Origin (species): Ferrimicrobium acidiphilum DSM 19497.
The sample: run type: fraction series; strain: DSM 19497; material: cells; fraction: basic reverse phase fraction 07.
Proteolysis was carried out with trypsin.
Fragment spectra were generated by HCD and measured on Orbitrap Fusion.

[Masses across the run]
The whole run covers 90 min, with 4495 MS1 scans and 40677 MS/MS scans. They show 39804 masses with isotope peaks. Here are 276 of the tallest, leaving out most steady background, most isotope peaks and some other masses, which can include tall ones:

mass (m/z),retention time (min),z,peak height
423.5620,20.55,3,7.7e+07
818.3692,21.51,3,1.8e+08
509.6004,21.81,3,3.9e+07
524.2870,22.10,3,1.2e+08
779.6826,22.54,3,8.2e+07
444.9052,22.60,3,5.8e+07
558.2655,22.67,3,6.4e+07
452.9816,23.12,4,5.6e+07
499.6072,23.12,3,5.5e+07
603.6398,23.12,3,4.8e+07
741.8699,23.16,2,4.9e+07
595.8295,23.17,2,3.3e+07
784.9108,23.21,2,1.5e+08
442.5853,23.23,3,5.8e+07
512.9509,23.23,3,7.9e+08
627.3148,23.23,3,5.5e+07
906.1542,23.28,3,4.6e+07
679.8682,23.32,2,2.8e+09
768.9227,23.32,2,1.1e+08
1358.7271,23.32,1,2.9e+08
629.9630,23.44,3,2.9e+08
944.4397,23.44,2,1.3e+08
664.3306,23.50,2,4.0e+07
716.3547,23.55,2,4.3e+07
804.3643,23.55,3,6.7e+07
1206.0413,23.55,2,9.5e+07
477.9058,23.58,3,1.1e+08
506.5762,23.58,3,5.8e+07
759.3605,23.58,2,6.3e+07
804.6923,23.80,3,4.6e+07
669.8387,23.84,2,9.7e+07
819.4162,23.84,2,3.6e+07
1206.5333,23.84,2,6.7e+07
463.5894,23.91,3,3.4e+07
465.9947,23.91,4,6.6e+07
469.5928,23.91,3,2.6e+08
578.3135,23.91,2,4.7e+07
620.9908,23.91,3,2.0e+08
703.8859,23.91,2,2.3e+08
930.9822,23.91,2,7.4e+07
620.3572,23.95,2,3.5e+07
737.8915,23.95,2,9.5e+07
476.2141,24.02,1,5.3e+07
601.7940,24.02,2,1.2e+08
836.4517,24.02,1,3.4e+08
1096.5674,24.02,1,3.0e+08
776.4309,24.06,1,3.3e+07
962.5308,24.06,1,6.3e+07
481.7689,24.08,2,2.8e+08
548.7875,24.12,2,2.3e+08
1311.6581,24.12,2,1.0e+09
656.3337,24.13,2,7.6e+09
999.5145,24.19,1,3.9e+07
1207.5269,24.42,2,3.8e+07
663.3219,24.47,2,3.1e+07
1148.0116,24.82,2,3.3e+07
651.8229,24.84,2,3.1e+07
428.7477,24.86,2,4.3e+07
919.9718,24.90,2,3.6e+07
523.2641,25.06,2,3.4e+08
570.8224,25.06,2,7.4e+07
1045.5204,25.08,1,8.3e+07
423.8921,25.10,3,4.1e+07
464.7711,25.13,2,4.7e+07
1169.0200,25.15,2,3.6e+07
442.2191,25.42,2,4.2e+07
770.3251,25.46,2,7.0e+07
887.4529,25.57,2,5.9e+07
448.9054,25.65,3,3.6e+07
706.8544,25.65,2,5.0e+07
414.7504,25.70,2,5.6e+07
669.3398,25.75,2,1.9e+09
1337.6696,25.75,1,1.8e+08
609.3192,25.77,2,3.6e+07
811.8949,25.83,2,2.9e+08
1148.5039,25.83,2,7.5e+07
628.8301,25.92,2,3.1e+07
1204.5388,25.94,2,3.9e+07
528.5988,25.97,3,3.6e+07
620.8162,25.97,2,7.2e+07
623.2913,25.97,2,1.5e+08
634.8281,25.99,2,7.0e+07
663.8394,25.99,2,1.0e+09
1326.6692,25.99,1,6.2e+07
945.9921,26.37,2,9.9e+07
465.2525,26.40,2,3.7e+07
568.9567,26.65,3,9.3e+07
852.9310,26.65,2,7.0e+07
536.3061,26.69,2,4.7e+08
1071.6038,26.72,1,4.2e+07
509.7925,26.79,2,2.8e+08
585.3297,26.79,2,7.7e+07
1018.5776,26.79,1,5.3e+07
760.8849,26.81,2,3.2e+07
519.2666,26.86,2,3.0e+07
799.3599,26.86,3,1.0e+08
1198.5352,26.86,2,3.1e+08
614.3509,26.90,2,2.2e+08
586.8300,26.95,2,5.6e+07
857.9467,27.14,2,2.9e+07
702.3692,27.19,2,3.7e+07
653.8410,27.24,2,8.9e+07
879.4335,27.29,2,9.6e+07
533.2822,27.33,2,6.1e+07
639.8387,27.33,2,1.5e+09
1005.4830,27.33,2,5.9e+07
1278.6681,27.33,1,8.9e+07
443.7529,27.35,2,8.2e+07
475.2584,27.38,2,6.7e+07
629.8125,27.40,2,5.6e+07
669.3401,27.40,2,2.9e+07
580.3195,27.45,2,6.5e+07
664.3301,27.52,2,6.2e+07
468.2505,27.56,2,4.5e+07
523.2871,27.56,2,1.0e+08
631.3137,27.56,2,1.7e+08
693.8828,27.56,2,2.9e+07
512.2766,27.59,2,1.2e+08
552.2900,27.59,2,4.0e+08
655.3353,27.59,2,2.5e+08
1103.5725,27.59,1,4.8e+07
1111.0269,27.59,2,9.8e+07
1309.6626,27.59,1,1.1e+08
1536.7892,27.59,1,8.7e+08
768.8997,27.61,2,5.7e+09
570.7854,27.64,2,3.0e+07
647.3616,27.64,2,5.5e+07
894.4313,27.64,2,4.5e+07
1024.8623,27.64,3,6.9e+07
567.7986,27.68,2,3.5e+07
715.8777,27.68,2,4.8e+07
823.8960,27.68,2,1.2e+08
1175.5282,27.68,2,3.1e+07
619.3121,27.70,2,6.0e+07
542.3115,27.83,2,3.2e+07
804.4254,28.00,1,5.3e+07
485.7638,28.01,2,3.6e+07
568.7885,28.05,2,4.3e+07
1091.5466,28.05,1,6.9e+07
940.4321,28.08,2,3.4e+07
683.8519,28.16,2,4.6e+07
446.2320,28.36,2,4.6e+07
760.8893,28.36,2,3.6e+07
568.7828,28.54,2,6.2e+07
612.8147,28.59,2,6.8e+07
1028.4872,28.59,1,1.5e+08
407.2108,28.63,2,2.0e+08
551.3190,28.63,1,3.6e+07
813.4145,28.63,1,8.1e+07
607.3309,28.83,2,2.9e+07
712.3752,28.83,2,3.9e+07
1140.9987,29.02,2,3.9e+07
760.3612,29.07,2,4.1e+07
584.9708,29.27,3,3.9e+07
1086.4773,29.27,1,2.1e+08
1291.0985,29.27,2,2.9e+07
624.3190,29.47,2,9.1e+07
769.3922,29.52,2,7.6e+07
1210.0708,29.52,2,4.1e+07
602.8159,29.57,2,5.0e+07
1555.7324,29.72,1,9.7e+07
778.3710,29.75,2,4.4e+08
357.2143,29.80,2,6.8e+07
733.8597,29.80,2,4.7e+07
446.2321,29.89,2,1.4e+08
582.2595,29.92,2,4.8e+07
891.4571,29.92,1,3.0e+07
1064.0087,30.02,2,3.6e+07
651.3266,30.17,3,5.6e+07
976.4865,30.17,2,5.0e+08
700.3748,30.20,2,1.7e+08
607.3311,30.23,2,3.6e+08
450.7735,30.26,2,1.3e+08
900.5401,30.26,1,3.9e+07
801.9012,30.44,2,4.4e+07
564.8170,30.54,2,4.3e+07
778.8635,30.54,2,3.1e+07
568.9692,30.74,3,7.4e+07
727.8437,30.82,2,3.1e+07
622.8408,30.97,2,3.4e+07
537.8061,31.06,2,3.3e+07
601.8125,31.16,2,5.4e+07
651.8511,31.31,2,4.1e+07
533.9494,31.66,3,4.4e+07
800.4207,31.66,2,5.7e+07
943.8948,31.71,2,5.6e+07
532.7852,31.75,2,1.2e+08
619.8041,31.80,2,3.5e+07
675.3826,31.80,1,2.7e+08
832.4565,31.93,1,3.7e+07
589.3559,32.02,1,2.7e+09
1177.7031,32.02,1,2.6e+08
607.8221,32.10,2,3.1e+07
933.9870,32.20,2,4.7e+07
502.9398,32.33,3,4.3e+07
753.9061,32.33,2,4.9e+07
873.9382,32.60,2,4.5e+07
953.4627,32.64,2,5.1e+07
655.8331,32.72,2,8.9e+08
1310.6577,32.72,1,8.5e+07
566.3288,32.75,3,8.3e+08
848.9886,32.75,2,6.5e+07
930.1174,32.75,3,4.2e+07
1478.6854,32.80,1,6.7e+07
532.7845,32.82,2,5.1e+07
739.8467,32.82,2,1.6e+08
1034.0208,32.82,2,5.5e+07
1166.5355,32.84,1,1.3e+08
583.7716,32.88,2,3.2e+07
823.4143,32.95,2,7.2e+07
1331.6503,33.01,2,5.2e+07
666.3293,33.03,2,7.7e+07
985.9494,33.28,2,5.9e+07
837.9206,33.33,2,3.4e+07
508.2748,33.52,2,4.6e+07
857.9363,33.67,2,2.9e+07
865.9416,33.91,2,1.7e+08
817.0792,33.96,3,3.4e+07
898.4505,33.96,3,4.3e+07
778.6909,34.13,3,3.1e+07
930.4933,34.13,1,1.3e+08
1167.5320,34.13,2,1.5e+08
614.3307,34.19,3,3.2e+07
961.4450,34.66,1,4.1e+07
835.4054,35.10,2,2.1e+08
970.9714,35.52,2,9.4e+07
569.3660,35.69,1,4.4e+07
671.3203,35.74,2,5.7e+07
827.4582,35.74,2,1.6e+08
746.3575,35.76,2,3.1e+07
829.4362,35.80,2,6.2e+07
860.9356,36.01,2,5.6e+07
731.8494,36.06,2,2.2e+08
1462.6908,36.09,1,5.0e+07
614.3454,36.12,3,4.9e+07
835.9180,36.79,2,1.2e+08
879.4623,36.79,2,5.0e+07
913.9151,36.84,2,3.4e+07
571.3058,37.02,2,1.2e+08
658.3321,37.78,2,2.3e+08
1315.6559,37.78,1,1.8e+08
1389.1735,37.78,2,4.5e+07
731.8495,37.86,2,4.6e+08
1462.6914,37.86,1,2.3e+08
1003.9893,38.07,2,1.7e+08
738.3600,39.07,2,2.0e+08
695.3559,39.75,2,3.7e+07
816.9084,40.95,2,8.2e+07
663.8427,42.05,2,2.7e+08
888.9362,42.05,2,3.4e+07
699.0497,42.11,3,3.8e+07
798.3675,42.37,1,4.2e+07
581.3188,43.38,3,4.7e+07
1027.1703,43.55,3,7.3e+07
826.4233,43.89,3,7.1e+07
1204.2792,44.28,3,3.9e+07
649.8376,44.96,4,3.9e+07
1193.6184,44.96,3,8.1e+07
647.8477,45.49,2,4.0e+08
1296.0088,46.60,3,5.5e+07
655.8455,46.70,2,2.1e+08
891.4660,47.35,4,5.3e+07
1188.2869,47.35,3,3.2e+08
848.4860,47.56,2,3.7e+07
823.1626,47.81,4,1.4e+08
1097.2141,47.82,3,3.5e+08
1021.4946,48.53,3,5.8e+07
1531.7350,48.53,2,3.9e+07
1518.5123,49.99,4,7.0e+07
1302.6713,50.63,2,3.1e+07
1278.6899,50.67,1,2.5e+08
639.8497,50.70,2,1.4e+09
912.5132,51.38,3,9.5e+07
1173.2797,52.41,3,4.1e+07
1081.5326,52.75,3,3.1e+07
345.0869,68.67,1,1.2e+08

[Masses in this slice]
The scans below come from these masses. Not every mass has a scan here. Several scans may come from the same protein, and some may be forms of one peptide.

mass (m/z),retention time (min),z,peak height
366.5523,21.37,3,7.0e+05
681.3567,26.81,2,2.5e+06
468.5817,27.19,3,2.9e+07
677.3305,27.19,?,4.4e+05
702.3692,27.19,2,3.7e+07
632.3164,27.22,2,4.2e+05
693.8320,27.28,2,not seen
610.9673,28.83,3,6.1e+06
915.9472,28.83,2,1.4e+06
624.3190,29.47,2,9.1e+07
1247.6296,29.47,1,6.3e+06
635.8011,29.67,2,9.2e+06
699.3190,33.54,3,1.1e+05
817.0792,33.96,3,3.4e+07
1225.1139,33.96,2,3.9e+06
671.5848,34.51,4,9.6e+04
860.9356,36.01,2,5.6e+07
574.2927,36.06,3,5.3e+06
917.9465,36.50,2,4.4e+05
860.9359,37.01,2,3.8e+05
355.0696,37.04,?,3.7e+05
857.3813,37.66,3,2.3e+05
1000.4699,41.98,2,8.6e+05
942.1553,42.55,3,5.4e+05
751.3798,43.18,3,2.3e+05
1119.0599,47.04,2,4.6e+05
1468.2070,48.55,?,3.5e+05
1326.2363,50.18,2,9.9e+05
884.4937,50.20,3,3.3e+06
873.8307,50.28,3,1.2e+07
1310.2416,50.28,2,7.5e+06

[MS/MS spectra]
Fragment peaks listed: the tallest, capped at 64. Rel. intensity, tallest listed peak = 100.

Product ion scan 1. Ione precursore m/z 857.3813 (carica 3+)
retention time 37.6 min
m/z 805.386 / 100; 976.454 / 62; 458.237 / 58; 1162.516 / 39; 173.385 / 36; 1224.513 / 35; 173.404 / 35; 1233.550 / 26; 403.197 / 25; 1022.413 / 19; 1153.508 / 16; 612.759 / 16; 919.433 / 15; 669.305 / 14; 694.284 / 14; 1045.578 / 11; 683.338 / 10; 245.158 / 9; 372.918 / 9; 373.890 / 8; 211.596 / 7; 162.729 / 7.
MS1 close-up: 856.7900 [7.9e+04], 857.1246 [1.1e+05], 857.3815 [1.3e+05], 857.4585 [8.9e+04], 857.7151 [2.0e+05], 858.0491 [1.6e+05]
Interpretation: YN[Deamidated]QMGVAAADMALADAGNPSYPADR [50%] or YNQ[Deamidated]MGVAAADMALADAGNPSYPADR [35%]
Fragment annotation, taking the likeliest candidate: y7^2 at 403.197, y4 at 458.237, b6 at 694.284, y7 at 805.386, y8 at 919.433, y9 at 976.454, b10 at 1022.413, y11 at 1162.516, b12 at 1224.513, y12 at 1233.550

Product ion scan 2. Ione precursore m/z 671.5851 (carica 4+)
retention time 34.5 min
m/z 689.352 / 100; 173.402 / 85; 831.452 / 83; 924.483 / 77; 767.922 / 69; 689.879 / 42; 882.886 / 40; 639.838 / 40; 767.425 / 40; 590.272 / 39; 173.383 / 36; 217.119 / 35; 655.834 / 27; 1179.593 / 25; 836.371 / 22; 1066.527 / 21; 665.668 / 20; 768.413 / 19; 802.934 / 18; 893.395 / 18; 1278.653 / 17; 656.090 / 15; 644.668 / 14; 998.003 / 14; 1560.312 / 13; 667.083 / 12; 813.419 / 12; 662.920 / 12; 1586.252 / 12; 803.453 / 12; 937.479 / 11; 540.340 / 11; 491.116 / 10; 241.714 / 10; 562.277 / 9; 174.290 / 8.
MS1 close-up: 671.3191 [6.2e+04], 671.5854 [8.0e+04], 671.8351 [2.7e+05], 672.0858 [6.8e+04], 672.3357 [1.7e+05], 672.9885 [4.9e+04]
Interpretation: NRDGFVM[Oxidation]GEGAGVVVLEDYDKAVAR [90%]
Fragment annotation: a5 at 562.277, b5 at 590.272, y11^2 at 639.838, y19^3 at 665.668, prec-H2O^4 at 667.083, y14^2 at 767.425, y14^2 isotope at 767.922, y15^2 at 802.934, y16^2 at 831.452, b7 at 836.371, b8 at 893.395, y18^2 at 924.483, y8 at 937.479, y19^2 at 998.003, y9 at 1066.527, y10 at 1179.593, y11 at 1278.653

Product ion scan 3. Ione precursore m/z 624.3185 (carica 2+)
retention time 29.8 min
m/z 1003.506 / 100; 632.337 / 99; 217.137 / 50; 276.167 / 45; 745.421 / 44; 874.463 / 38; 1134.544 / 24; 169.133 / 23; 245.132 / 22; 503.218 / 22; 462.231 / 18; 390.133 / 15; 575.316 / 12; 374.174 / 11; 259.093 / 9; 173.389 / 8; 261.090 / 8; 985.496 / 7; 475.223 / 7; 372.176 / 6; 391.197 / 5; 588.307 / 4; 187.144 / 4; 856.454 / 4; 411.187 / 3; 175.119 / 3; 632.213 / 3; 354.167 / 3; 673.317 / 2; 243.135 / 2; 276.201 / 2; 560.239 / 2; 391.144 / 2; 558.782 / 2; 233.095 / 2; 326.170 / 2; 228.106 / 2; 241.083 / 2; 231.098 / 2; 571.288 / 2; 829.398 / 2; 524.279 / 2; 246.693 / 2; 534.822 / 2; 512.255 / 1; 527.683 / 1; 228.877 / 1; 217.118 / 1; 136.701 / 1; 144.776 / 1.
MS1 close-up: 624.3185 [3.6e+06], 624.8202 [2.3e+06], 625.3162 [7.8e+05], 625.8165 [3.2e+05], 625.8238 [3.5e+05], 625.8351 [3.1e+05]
Interpretation: IMEEIGIADTR [99%]
Fragment annotation: y1 at 175.119, a2 at 217.137, internal EE-CO at 231.098, internal ME-CO at 233.095, internal EE-H2O at 241.083, internal EI at 243.135, b2 at 245.132, internal EE at 259.093, internal ME at 261.090, y2 at 276.167, internal EEI-H2O at 354.167, internal EEI at 372.176, b3 at 374.174, internal MEE at 390.133, y3 at 391.197, y4 at 462.231, a4 at 475.223, b4 at 503.218, y5 at 575.316, y6 at 632.337, b6 at 673.317, y7 at 745.421, y8-H2O at 856.454, y8 at 874.463, y9-H2O at 985.496, y9 at 1003.506, y10 at 1134.544

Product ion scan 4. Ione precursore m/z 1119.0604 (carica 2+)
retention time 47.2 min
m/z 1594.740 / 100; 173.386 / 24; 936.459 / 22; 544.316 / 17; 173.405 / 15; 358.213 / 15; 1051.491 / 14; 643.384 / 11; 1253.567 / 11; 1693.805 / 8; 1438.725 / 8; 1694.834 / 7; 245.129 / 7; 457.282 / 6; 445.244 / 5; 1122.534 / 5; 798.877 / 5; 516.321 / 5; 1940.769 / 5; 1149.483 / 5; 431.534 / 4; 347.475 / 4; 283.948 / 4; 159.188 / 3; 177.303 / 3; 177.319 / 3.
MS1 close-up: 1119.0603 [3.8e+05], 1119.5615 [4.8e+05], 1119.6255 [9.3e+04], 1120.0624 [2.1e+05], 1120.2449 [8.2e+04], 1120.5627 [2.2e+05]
Interpretation: VSPFLVPLMMAN[Deamidated]SNAASISMR [90%]
Fragment annotation: internal PF at 245.129, internal PFL at 358.213, internal SPFL at 445.244, internal PFLV at 457.282, a5 at 516.321, b5 at 544.316, b6 at 643.384, y9 at 936.459, y10 at 1051.491, y11 at 1122.534, y12 at 1253.567, y15 at 1594.740, y16 at 1693.805

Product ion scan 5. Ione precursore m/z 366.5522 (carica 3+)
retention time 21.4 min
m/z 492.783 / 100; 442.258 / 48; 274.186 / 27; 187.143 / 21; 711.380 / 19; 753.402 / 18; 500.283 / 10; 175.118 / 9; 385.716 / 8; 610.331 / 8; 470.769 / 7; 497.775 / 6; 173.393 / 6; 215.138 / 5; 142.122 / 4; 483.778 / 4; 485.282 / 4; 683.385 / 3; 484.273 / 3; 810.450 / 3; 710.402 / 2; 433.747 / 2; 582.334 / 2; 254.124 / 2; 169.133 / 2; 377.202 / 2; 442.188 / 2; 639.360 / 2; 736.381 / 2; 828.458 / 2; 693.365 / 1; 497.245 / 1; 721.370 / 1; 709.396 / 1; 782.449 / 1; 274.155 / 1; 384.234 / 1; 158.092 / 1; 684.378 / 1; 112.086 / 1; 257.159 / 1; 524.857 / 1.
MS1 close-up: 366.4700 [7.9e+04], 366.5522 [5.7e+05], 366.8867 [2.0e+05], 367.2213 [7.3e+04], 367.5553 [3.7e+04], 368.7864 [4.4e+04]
Interpretation: ITINRPEVR [99%]
Fragment annotation: R-NH3 immonium at 112.086, y1-NH3 at 158.092, y1 at 175.118, a2 at 187.143, b2 at 215.138, y2-NH3 at 257.159, y2 at 274.186, y6-NH3^2 at 377.202, internal INR at 384.234, y6^2 at 385.716, y7-NH3^2 at 433.747, b4 at 442.258, y8-H2O^2 at 483.778, y8-NH3^2 at 484.273, internal TINR at 485.282, y8^2 at 492.783, internal NRPE at 497.245, y4 at 500.283, y5-NH3 at 639.360, y6-NH3 at 753.402

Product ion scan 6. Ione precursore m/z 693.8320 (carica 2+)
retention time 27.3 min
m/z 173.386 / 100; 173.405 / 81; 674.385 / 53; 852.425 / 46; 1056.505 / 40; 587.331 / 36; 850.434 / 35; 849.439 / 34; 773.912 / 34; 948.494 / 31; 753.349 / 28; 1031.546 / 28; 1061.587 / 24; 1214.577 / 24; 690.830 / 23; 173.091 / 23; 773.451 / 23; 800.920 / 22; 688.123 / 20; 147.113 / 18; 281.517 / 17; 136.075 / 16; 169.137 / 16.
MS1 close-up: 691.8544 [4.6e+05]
Interpretation: TASAGFVN[Deamidated]MTATSK [80%]
Fragment annotation: y1 at 147.113, b2 at 173.091, y7 at 753.349, y8 at 852.425, y10 at 1056.505, y12 at 1214.577

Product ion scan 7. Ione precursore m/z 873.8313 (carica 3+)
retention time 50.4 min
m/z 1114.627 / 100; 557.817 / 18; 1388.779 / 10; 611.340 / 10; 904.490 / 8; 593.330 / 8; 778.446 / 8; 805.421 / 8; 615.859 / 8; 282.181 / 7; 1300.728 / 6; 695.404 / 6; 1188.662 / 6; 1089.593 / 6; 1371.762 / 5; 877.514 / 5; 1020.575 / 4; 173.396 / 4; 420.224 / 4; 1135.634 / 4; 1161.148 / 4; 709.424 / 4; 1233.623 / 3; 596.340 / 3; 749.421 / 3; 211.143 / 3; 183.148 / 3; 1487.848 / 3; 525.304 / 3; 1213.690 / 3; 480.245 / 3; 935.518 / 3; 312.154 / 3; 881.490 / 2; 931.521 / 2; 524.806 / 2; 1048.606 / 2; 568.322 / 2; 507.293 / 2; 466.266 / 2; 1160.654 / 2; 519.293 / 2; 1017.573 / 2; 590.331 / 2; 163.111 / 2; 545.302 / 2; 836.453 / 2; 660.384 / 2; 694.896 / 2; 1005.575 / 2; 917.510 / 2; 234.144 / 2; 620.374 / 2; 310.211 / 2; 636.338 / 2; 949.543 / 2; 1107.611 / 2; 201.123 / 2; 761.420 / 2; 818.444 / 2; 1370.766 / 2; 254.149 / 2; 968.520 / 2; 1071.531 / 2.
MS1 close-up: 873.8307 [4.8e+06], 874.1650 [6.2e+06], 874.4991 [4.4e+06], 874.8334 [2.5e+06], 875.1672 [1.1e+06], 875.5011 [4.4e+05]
Interpretation: LSVPDVPLNLSLASVPIVSQAVWSK [99%]
Fragment annotation: internal PL-CO at 183.148, b2 at 201.123, internal PL at 211.143, y2 at 234.144, b3-H2O at 282.181, internal VPL at 310.211, internal VPD at 312.154, y3 at 420.224, y4 at 519.293, internal PLNLS at 525.304, y10^2 at 557.817, y5 at 590.331, b6-H2O at 593.330, internal PIVSQA at 596.340, b6 at 611.340, internal PDVPLN at 636.338, y7 at 805.421, y8 at 904.490, b9-H2O at 917.510, b9 at 935.518, y9 at 1017.573, b10 at 1048.606, y10 at 1114.627, b11 at 1135.634, y22^2 at 1160.654, y22^2 isotope at 1161.148, y11 at 1213.690, y12 at 1300.728, y13 at 1371.762, b14-H2O at 1388.779, b15-H2O at 1487.848

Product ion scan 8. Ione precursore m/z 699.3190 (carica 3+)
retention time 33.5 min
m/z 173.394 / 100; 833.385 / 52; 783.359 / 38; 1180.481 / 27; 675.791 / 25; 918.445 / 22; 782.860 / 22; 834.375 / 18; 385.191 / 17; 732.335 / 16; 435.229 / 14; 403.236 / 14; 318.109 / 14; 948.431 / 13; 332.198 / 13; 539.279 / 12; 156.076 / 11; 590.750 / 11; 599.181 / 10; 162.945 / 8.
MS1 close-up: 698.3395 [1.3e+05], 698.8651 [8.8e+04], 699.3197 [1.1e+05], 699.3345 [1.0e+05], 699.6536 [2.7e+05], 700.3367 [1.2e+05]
Interpretation: EMGITTIAVYSDADRDAMH [90%]
Fragment annotation: y1 at 156.076, b3 at 318.109, y10^2 at 590.750, y12^2 at 675.791, y13^2 at 732.335, y14^2 at 782.860, y14^2 isotope at 783.359, y15^2 at 833.385, y17^2 at 918.445, y10 at 1180.481

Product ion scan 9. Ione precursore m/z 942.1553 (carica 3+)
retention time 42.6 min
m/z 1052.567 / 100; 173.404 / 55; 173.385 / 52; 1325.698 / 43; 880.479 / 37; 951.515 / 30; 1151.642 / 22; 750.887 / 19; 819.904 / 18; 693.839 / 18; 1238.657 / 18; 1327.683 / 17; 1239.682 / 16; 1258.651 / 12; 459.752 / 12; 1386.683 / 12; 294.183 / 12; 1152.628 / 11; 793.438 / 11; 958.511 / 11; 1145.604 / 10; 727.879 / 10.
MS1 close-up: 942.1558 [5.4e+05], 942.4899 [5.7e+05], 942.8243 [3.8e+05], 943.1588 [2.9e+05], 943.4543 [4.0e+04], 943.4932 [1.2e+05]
Interpretation: KYPALDGGGVWNQLSSVTASGDTIIFK [90%]
Fragment annotation: y2 at 294.183, b13^2 at 693.839, y7 at 793.438, y8 at 880.479, y9 at 951.515, b10 at 958.511, y10 at 1052.567, y11 at 1151.642, y12 at 1238.657, y25-NH3^2 at 1258.651, y13 at 1325.698, b13 at 1386.683

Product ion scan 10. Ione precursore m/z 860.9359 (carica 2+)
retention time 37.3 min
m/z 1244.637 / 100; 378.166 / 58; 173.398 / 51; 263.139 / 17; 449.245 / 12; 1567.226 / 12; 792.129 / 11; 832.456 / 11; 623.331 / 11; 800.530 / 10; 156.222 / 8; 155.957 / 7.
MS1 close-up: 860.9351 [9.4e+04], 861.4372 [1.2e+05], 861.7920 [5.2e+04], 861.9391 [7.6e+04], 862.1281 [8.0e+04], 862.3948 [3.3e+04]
Interpretation: VYDVPSDIDASVAELK [90%]
Fragment annotation: b2 at 263.139, b3 at 378.166, y8 at 832.456, y12 at 1244.637

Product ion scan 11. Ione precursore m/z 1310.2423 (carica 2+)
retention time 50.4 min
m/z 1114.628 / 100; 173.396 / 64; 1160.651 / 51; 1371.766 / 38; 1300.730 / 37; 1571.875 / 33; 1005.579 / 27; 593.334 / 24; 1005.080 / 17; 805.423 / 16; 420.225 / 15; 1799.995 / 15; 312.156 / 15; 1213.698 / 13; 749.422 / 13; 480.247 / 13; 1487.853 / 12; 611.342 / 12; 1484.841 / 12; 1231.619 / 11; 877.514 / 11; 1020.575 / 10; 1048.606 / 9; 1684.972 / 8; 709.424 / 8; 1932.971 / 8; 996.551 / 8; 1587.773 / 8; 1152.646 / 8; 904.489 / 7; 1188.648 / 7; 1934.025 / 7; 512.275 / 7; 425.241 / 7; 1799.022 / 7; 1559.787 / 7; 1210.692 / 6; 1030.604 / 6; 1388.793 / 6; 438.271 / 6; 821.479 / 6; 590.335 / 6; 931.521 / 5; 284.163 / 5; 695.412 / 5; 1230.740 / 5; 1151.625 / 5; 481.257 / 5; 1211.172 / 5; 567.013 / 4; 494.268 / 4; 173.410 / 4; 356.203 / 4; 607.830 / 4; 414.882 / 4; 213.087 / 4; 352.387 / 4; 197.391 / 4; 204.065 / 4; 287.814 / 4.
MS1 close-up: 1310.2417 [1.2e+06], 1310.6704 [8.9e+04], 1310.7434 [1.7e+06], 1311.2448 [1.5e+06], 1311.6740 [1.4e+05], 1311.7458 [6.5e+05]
Same neutral mass as scan 7, at another charge and at about the same time. Recurring here: that scan's y5, y7, y8, y10, y11, y12, y13 and y22^2.
Interpretation: LSVPDVPLNLSLASVPIVSQAVWSK [99%]
Fragment annotation: internal PD at 213.087, internal SVP at 284.163, internal VPD at 312.156, y3 at 420.225, internal DVPL at 425.241, internal PLNL at 438.271, b5-H2O at 494.268, b5 at 512.275, y5 at 590.335, b6-H2O at 593.334, b6 at 611.342, y7 at 805.423, b8 at 821.479, y8 at 904.489, y19^2 at 1005.080, y19^2 isotope at 1005.579, b10-H2O at 1030.604, b10 at 1048.606, y10 at 1114.628, y22^2 at 1160.651, y11 at 1213.698, y12 at 1300.730, y13 at 1371.766, b14-H2O at 1388.793, y14 at 1484.841, b15-H2O at 1487.853, y15 at 1571.875, y16 at 1684.972, y17 at 1799.022

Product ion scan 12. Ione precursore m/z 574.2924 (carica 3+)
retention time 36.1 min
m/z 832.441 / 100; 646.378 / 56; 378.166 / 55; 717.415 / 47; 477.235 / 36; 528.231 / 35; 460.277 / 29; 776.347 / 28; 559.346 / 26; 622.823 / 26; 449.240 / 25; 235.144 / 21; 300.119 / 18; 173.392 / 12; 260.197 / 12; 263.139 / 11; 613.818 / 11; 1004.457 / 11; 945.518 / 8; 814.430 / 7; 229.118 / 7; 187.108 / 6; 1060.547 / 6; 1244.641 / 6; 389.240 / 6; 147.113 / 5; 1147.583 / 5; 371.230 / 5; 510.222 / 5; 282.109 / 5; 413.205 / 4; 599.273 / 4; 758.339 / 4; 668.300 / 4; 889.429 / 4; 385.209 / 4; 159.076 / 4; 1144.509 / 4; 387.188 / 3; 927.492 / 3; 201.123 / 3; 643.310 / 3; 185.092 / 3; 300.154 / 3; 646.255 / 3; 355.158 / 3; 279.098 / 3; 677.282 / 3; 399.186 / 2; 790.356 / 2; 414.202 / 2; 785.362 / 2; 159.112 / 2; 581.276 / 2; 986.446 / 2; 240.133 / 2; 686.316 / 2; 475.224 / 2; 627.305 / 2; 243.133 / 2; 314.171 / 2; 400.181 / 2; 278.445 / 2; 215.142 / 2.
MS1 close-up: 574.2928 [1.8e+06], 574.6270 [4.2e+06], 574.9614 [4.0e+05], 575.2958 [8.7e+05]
Same neutral mass as scan 10, at another charge. Shared peaks include scan 10's b2, b3, y8 and y12.
Interpretation: VYDVPSDIDASVAELK [99%]
Fragment annotation: y1 at 147.113, internal AS at 159.076, internal SV-CO at 159.112, internal PS at 185.092, internal SV at 187.108, internal DI-CO at 201.123, internal DI at 229.118, a2 at 235.144, internal EL at 243.133, y2 at 260.197, b2 at 263.139, internal YD at 279.098, internal PSD-H2O at 282.109, internal PSD at 300.119, internal IDA at 300.154, internal AEL at 314.171, y3-H2O at 371.230, b3 at 378.166, internal IDAS at 387.188, y3 at 389.240, internal DVPS at 399.186, internal PSDI at 413.205, a4 at 449.240, y4 at 460.277, b4 at 477.235, internal PSDID at 528.231, y5 at 559.346, y12-H2O^2 at 613.818, y12^2 at 622.823, b6-H2O at 643.310, y6 at 646.378, y7 at 717.415, b7-H2O at 758.339, b7 at 776.347, y8-H2O at 814.430, y8 at 832.441, b8 at 889.429, y9 at 945.518, b9-H2O at 986.446, b9 at 1004.457, y10 at 1060.547, b11-H2O at 1144.509, y11 at 1147.583, y12 at 1244.641

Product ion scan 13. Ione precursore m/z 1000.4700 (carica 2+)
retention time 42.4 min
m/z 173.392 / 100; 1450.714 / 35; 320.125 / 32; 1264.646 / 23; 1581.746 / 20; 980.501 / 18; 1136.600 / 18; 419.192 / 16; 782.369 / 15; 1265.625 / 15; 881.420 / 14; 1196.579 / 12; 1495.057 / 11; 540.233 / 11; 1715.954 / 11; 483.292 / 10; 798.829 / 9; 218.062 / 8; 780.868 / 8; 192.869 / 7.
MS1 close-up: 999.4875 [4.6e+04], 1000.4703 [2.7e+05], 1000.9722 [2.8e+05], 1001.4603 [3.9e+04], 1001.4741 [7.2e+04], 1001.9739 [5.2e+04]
Interpretation: DGFVMGEGAGVVVLEDYDK [99%]
Fragment annotation: b3 at 320.125, b4 at 419.192, y4 at 540.233, y6 at 782.369, y7 at 881.420, y8 at 980.501, y10 at 1136.600, y12 at 1264.646, y14 at 1450.714, y15 at 1581.746

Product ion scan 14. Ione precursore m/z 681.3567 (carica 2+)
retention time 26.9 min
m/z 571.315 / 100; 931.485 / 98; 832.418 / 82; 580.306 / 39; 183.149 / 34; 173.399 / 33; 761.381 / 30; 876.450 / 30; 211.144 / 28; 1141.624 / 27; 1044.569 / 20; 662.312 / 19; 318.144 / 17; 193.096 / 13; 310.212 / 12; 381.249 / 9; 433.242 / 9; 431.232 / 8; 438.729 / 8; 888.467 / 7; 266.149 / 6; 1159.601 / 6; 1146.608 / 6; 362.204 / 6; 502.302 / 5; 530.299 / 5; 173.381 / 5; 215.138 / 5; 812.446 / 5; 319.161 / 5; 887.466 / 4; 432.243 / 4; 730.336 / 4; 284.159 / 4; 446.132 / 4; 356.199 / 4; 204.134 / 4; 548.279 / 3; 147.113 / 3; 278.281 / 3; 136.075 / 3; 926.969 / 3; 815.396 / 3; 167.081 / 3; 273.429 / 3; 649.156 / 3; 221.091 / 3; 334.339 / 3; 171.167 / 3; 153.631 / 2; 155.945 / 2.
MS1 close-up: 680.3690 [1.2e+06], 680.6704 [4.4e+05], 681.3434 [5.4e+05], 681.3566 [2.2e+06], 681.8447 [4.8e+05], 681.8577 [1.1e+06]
Interpretation: GYPIVAVNDANTK [99%]
Fragment annotation: Y immonium at 136.075, y1 at 147.113, internal PI-CO at 183.149, a2 at 193.096, internal PI at 211.144, b2 at 221.091, internal PIV at 310.212, b3 at 318.144, y3 at 362.204, internal PIVA at 381.249, b4 at 431.232, y4 at 433.242, a5 at 502.302, b5 at 530.299, y11^2 at 571.315, y6 at 662.312, y7 at 761.381, y8-NH3 at 815.396, y8 at 832.418, y9 at 931.485, y10 at 1044.569, y11 at 1141.624

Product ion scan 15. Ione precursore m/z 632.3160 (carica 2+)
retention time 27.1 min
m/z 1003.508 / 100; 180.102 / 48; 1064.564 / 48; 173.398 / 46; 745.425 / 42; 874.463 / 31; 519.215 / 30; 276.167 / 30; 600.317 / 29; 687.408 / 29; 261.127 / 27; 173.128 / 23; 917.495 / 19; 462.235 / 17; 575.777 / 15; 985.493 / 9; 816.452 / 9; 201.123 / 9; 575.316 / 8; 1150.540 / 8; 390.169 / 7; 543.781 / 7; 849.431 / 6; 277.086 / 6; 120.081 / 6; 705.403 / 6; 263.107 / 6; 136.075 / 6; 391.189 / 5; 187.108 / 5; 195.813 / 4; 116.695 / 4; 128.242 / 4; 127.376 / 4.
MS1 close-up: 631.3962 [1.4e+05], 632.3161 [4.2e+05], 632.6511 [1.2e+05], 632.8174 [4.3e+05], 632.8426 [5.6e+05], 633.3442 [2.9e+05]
Compared with scan 3, the neutral mass is about 16.00 Da heavier. The peaks in common include scan 3's y2, y3, y4, y5, y7, y8 and y9. Moved by the same mass: scan 3's b2 to 261.127, b3 to 390.169, b4 to 519.215, y10 to 1150.540.
Interpretation: IM[Oxidation]EEIGIADTR [99%]
Fragment annotation: b2 at 261.127, y2 at 276.167, internal M[Oxidation]E at 277.086, b3 at 390.169, y3 at 391.189, y4 at 462.235, b4 at 519.215, y5 at 575.316, y10^2 at 575.777, prec-CH4SO^2 at 600.317, y7 at 745.425, y8 at 874.463, y9-H2O at 985.493, y9 at 1003.508, y10 at 1150.540

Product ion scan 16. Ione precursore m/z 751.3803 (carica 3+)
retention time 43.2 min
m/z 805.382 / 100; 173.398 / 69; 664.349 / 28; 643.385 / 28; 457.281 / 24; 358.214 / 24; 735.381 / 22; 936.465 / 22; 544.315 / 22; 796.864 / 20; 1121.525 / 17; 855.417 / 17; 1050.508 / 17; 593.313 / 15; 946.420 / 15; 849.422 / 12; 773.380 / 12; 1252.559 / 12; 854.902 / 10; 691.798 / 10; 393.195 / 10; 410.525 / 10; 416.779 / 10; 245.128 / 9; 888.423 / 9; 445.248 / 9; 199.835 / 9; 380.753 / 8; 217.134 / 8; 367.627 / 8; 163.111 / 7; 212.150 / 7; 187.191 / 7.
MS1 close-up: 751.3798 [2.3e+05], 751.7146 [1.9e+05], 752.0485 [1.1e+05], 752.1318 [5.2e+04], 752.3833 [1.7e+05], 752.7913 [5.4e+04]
Compared with scan 4, this peptide measures about 15.01 Da heavier. Shared peaks include that scan's b5, b6 and y9.
Interpretation: VSPFLVPLMM[Oxidation]ANSNAASISMR [50%] or VSPFLVPLM[Oxidation]MANSNAASISMR [45%]
Fragment annotation, taking the likeliest candidate: y4-NH3^2 at 245.128, internal PFL at 358.214, y3 at 393.195, internal SPFL at 445.248, internal PFLV at 457.281, b5 at 544.315, y5 at 593.313, b6 at 643.385, y6 at 664.349, y13-NH3^2 at 691.798, y7 at 735.381, y15-CH4SO^2 at 773.380, y15-NH3^2 at 796.864, y15^2 at 805.382, y8 at 849.422, y16^2 at 854.902, y9 at 936.465, y10 at 1050.508, y11 at 1121.525

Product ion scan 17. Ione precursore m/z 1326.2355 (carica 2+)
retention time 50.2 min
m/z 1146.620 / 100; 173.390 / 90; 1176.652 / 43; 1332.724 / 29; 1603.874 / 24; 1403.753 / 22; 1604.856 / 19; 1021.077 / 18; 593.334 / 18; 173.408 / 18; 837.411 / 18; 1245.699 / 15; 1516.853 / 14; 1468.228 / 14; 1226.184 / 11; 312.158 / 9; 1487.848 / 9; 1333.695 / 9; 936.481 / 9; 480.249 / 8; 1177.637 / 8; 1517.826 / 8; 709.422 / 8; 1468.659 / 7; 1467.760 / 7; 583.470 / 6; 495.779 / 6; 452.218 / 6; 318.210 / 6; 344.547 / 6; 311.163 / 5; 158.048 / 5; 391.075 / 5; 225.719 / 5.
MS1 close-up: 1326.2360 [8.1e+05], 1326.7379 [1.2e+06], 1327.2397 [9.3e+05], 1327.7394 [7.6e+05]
Against scan 7, this peptide measures about 31.98 Da heavier. Moved by the same mass: that scan's y3 to 452.218, y7 to 837.411, y8 to 936.481, y10 to 1146.620, y11 to 1245.699.
Interpretation: LSVPDVPLNLSLASVPIVSQAVW[Dioxidation]SK [85%]
Fragment annotation: internal VPD at 312.158, y3 at 452.218, b6-H2O at 593.334, y7 at 837.411, y8 at 936.481, y19^2 at 1021.077, y10 at 1146.620, y22^2 at 1176.652, y23^2 at 1226.184, y11 at 1245.699, y12 at 1332.724, y13 at 1403.753, b15-H2O at 1487.848, y14 at 1516.853, y15 at 1603.874

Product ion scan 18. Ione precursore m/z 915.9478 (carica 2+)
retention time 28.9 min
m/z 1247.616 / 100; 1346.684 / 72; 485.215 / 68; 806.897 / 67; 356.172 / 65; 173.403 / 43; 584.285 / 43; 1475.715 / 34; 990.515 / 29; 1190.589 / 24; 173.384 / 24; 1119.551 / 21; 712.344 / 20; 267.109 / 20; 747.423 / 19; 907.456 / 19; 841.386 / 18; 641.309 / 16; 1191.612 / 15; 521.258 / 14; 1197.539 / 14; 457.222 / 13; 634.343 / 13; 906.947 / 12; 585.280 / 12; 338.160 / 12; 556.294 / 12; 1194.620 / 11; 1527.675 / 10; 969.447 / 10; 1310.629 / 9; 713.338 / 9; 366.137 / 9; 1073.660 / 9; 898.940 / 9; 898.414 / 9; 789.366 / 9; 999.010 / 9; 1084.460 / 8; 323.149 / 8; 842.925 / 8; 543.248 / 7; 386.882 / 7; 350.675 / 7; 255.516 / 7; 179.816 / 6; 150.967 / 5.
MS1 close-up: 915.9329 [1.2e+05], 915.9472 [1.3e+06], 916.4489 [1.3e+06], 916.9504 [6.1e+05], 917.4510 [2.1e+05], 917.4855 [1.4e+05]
Interpretation: FAHEVGAEGADLLTDSAK [99%]
Fragment annotation: internal HE at 267.109, b3-H2O at 338.160, b3 at 356.172, a4 at 457.222, b4 at 485.215, y5 at 521.258, b5 at 584.285, y6 at 634.343, b6 at 641.309, b7 at 712.344, y7 at 747.423, y16^2 at 806.897, b8 at 841.386, b9 at 898.414, prec-H2O^2 at 906.947, prec-H2O^2 isotope at 907.456, b10 at 969.447, y10 at 990.515, b11 at 1084.460, y11 at 1119.551, y12 at 1190.589, b12 at 1197.539, y13 at 1247.616, b13 at 1310.629, y14 at 1346.684, y15 at 1475.715

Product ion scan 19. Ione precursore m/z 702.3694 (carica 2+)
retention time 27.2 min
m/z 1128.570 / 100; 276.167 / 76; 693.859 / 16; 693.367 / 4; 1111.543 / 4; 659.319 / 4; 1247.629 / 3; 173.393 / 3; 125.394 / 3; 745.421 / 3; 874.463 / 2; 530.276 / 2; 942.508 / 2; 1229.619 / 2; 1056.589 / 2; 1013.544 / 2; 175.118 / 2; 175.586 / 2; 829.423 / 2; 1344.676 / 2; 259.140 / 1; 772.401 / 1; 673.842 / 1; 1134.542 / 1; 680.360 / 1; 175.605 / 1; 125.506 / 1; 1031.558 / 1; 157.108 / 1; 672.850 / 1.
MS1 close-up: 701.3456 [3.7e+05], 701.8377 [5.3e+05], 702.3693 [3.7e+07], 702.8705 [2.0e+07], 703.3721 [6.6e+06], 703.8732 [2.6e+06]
Compared with scan 3, this peptide measures about 156.10 Da heavier. Recurring here: scan 3's y1, y2, y7, y8 and y10. Moved by the same mass: scan 3's b3 to 530.276 (b4 here), b4 to 659.319 (b5 here), b6 to 829.423 (b7 here).
Interpretation: RIMEEIGIADTR [99%]
Fragment annotation: y1-H2O at 157.108, y1 at 175.118, y2-NH3 at 259.140, y2 at 276.167, b4 at 530.276, b5 at 659.319, prec-H2O^2 at 693.367, prec-NH3^2 at 693.859, y7 at 745.421, b6 at 772.401, b7 at 829.423, y8 at 874.463, b8 at 942.508, b9 at 1013.544, b10-NH3 at 1111.543, b10 at 1128.570, y10 at 1134.542, b11 at 1229.619, y11 at 1247.629

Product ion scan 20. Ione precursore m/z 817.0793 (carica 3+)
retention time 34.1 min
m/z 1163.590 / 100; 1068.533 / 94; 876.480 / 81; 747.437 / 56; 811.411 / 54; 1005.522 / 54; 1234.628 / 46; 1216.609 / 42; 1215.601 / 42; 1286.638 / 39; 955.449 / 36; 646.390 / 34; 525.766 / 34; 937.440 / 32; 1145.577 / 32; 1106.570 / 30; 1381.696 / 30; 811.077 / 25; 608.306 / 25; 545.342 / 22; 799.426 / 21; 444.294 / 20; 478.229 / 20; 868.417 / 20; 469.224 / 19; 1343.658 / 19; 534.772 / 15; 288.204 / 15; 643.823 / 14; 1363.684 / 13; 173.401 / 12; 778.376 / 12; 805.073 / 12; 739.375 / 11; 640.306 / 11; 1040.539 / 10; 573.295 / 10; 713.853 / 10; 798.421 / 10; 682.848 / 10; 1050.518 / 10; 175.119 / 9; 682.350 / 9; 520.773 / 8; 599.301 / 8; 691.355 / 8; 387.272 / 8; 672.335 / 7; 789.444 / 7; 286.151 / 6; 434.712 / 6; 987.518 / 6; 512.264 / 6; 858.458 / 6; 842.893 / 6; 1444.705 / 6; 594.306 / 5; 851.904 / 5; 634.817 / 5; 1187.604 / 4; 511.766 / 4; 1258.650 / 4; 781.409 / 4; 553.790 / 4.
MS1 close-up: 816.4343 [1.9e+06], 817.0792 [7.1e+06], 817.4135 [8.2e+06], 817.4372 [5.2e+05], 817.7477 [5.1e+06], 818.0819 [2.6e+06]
Interpretation: ERPEQVESIFAGTEETTTGVIR [98%]
Fragment annotation: y1 at 175.119, b2 at 286.151, y2 at 288.204, y3 at 387.272, b7^2 at 434.712, y4 at 444.294, b8-H2O^2 at 469.224, b8^2 at 478.229, b9-H2O^2 at 525.766, b9^2 at 534.772, y5 at 545.342, y10^2 at 553.790, y11-H2O^2 at 573.295, b10-H2O^2 at 599.301, b10^2 at 608.306, b11-H2O^2 at 634.817, b5 at 640.306, b11^2 at 643.823, y6 at 646.390, b12^2 at 672.335, y13-H2O^2 at 682.350, y13-H2O^2 isotope at 682.848, y13^2 at 691.355, b13-H2O^2 at 713.853, b6 at 739.375, y7 at 747.437, b14-H2O^2 at 778.376, prec-H2O^3 at 811.077, prec-NH3^3 at 811.411, b15-H2O^2 at 842.893, b15^2 at 851.904, b7 at 868.417, y8 at 876.480, b8-H2O at 937.440, b8 at 955.449, y9-H2O at 987.518, y9 at 1005.522, a9 at 1040.539, b9-H2O at 1050.518, b9 at 1068.533, y10 at 1106.570, y11-H2O at 1145.577, y11 at 1163.590, a10 at 1187.604, b10 at 1215.601, y12-H2O at 1216.609, y12 at 1234.628, a11 at 1258.650, b11 at 1286.638, b12 at 1343.658, y13-H2O at 1363.684, y13 at 1381.696, b13 at 1444.705

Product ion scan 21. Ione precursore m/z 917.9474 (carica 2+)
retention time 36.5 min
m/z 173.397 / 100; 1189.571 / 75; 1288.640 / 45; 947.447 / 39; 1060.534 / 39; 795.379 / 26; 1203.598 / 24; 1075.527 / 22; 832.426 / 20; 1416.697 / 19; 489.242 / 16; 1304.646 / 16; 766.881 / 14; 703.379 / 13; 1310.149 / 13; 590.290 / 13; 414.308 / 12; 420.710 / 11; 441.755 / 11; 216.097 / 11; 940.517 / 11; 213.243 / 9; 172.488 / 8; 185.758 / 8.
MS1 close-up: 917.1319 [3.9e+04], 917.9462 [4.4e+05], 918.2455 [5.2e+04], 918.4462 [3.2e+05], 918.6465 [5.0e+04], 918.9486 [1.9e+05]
Interpretation: LSSMQVEIDELTNAQ[Deamidated]R [65%] or LSSMQVEIDELTN[Deamidated]AQR [35%]
Fragment annotation, taking the likeliest candidate: internal TN at 216.097, y4 at 489.242, y5 at 590.290, y6 at 703.379, y7 at 832.426, y8 at 947.447, y9 at 1060.534, y10 at 1189.571, y11 at 1288.640, y12 at 1416.697

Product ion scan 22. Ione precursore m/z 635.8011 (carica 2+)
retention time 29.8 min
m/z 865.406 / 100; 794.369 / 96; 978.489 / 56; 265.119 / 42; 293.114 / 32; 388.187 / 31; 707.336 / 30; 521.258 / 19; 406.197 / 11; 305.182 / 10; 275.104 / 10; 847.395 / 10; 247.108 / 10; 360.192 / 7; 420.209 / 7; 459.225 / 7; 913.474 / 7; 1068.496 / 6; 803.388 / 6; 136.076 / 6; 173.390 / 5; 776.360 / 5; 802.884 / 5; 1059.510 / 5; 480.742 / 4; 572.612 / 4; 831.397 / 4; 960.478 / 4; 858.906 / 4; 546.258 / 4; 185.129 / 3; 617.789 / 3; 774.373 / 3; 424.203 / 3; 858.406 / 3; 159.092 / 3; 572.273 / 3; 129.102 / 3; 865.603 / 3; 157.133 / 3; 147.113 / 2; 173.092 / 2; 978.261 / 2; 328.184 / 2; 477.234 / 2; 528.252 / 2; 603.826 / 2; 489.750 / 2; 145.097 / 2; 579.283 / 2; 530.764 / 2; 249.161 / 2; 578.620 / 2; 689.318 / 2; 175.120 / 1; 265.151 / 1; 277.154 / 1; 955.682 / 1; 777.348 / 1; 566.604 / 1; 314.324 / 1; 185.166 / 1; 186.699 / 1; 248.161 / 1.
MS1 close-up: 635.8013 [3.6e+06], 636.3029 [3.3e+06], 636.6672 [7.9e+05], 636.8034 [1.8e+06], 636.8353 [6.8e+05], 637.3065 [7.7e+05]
Interpretation: EYLASWTDGTK [99%]
Fragment annotation: y1-H2O at 129.102, Y immonium at 136.076, y1 at 147.113, internal LA-CO at 157.133, W immonium at 159.092, internal LA at 185.129, y2 at 248.161, internal YL-CO at 249.161, a2 at 265.119, b2-H2O at 275.104, internal YL at 277.154, b2 at 293.114, y3 at 305.182, b3-H2O at 388.187, b3 at 406.197, y4 at 420.209, y8-H2O^2 at 424.203, b4-H2O at 459.225, b4 at 477.234, y9-H2O^2 at 480.742, y9^2 at 489.750, y5 at 521.258, b5-H2O at 546.258, y6 at 707.336, y7-H2O at 776.360, y7-NH3 at 777.348, y7 at 794.369, y8-H2O at 847.395, y8 at 865.406, y9-H2O at 960.478, y9 at 978.489

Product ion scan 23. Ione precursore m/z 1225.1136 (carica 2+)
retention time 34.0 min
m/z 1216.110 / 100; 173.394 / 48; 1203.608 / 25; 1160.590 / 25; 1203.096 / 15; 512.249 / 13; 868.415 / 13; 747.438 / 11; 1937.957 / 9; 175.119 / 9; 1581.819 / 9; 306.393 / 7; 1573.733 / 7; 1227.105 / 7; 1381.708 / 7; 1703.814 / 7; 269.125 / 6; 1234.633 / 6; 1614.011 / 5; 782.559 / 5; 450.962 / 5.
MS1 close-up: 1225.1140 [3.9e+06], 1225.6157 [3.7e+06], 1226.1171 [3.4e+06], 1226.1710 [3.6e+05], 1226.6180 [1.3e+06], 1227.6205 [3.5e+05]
The same neutral mass as scan 20, at another charge and at about the same time. The peaks in common include scan 20's b7, y1, y7, y12 and y13.
Interpretation: ERPEQVESIFAGTEETTTGVIR [90%]
Fragment annotation: y1 at 175.119, b2-NH3 at 269.125, b4 at 512.249, y7 at 747.438, b7 at 868.415, y21^2 at 1160.590, prec-H2O^2 at 1216.110, y12 at 1234.633, y13 at 1381.708, b14 at 1573.733, y15 at 1581.819, y18 at 1937.957

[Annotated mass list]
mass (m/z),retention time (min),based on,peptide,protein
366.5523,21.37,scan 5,ITINRPEVR,menB1
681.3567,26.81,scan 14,GYPIVAVNDANTK,ahcY
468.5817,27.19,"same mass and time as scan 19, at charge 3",RIMEEIGIADTR,Integration host factor-like helix-two turn-helix domain-containing protein (A0A0D8FVS0)
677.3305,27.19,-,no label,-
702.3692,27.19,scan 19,RIMEEIGIADTR,Integration host factor-like helix-two turn-helix domain-containing protein (A0A0D8FVS0)
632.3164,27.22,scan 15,IM[Oxidation]EEIGIADTR,Integration host factor-like helix-two turn-helix domain-containing protein (A0A0D8FVS0)
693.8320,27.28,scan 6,TASAGFVN[Deamidated]MTATSK (uncertain),"fabF2, if the peptide is right"
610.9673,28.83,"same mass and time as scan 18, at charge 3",FAHEVGAEGADLLTDSAK,N(4)-(Beta-N-acetylglucosaminyl)-L-asparaginase (A0A0D8FQ55)
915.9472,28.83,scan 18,FAHEVGAEGADLLTDSAK,N(4)-(Beta-N-acetylglucosaminyl)-L-asparaginase (A0A0D8FQ55)
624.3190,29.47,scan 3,IMEEIGIADTR,Integration host factor-like helix-two turn-helix domain-containing protein (A0A0D8FVS0)
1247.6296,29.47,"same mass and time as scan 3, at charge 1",IMEEIGIADTR,Integration host factor-like helix-two turn-helix domain-containing protein (A0A0D8FVS0)
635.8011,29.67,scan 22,EYLASWTDGTK,ahcY
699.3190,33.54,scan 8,EMGITTIAVYSDADRDAMH,accA1
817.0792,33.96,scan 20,ERPEQVESIFAGTEETTTGVIR,ahcY
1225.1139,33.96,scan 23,ERPEQVESIFAGTEETTTGVIR,ahcY
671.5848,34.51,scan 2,NRDGFVM[Oxidation]GEGAGVVVLEDYDKAVAR,fabF2
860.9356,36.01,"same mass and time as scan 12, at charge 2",VYDVPSDIDASVAELK,ahcY
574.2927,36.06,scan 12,VYDVPSDIDASVAELK,ahcY
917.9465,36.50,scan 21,LSSMQVEIDELTNAQ[Deamidated]R (site uncertain),ahcY
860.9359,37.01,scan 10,VYDVPSDIDASVAELK,ahcY
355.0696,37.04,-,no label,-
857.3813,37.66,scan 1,YN[Deamidated]QMGVAAADMALADAGNPSYPADR (site uncertain),fabF2
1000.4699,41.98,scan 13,DGFVMGEGAGVVVLEDYDK,fabF2
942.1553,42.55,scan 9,KYPALDGGGVWNQLSSVTASGDTIIFK,appA2
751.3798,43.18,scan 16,VSPFLVPLMM[Oxidation]ANSNAASISMR (site uncertain),fabF2
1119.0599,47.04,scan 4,VSPFLVPLMMAN[Deamidated]SNAASISMR,fabF2
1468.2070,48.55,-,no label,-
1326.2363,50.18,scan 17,LSVPDVPLNLSLASVPIVSQAVW[Dioxidation]SK,appA2
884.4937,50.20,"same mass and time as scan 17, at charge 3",LSVPDVPLNLSLASVPIVSQAVW[Dioxidation]SK,appA2
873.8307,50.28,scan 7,LSVPDVPLNLSLASVPIVSQAVWSK,appA2
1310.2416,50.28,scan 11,LSVPDVPLNLSLASVPIVSQAVWSK,appA2

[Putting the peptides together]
- Scans 1, 2, 4, 13 and 16: 4 peptides of 3-oxoacyl-[acyl-carrier-protein] synthase 2 (fabF2, A0A0D8FRM2). These scans cover residues 69-93, 123-143 and 214-238 of its 400 residues. Scan 6 may belong here too.
- Scans 3, 15 and 19: 2 peptides of Integration host factor-like helix-two turn-helix domain-containing protein (FEAC_19520, A0A0D8FVS0). These scans cover residues 75-86 of its 106 residues.
- Scans 7, 9, 11 and 17: 2 peptides of Oligopeptide-binding protein AppA (appA2, A0A0D8FSY8). These scans cover residues 142-193 of its 564 residues.
- Scans 10, 12, 14, 20, 21, 22 and 23: 5 peptides of Adenosylhomocysteinase (ahcY, A0A0D8FXT6). These scans cover residues 136-157, 168-180 and 383-425 of its 425 residues.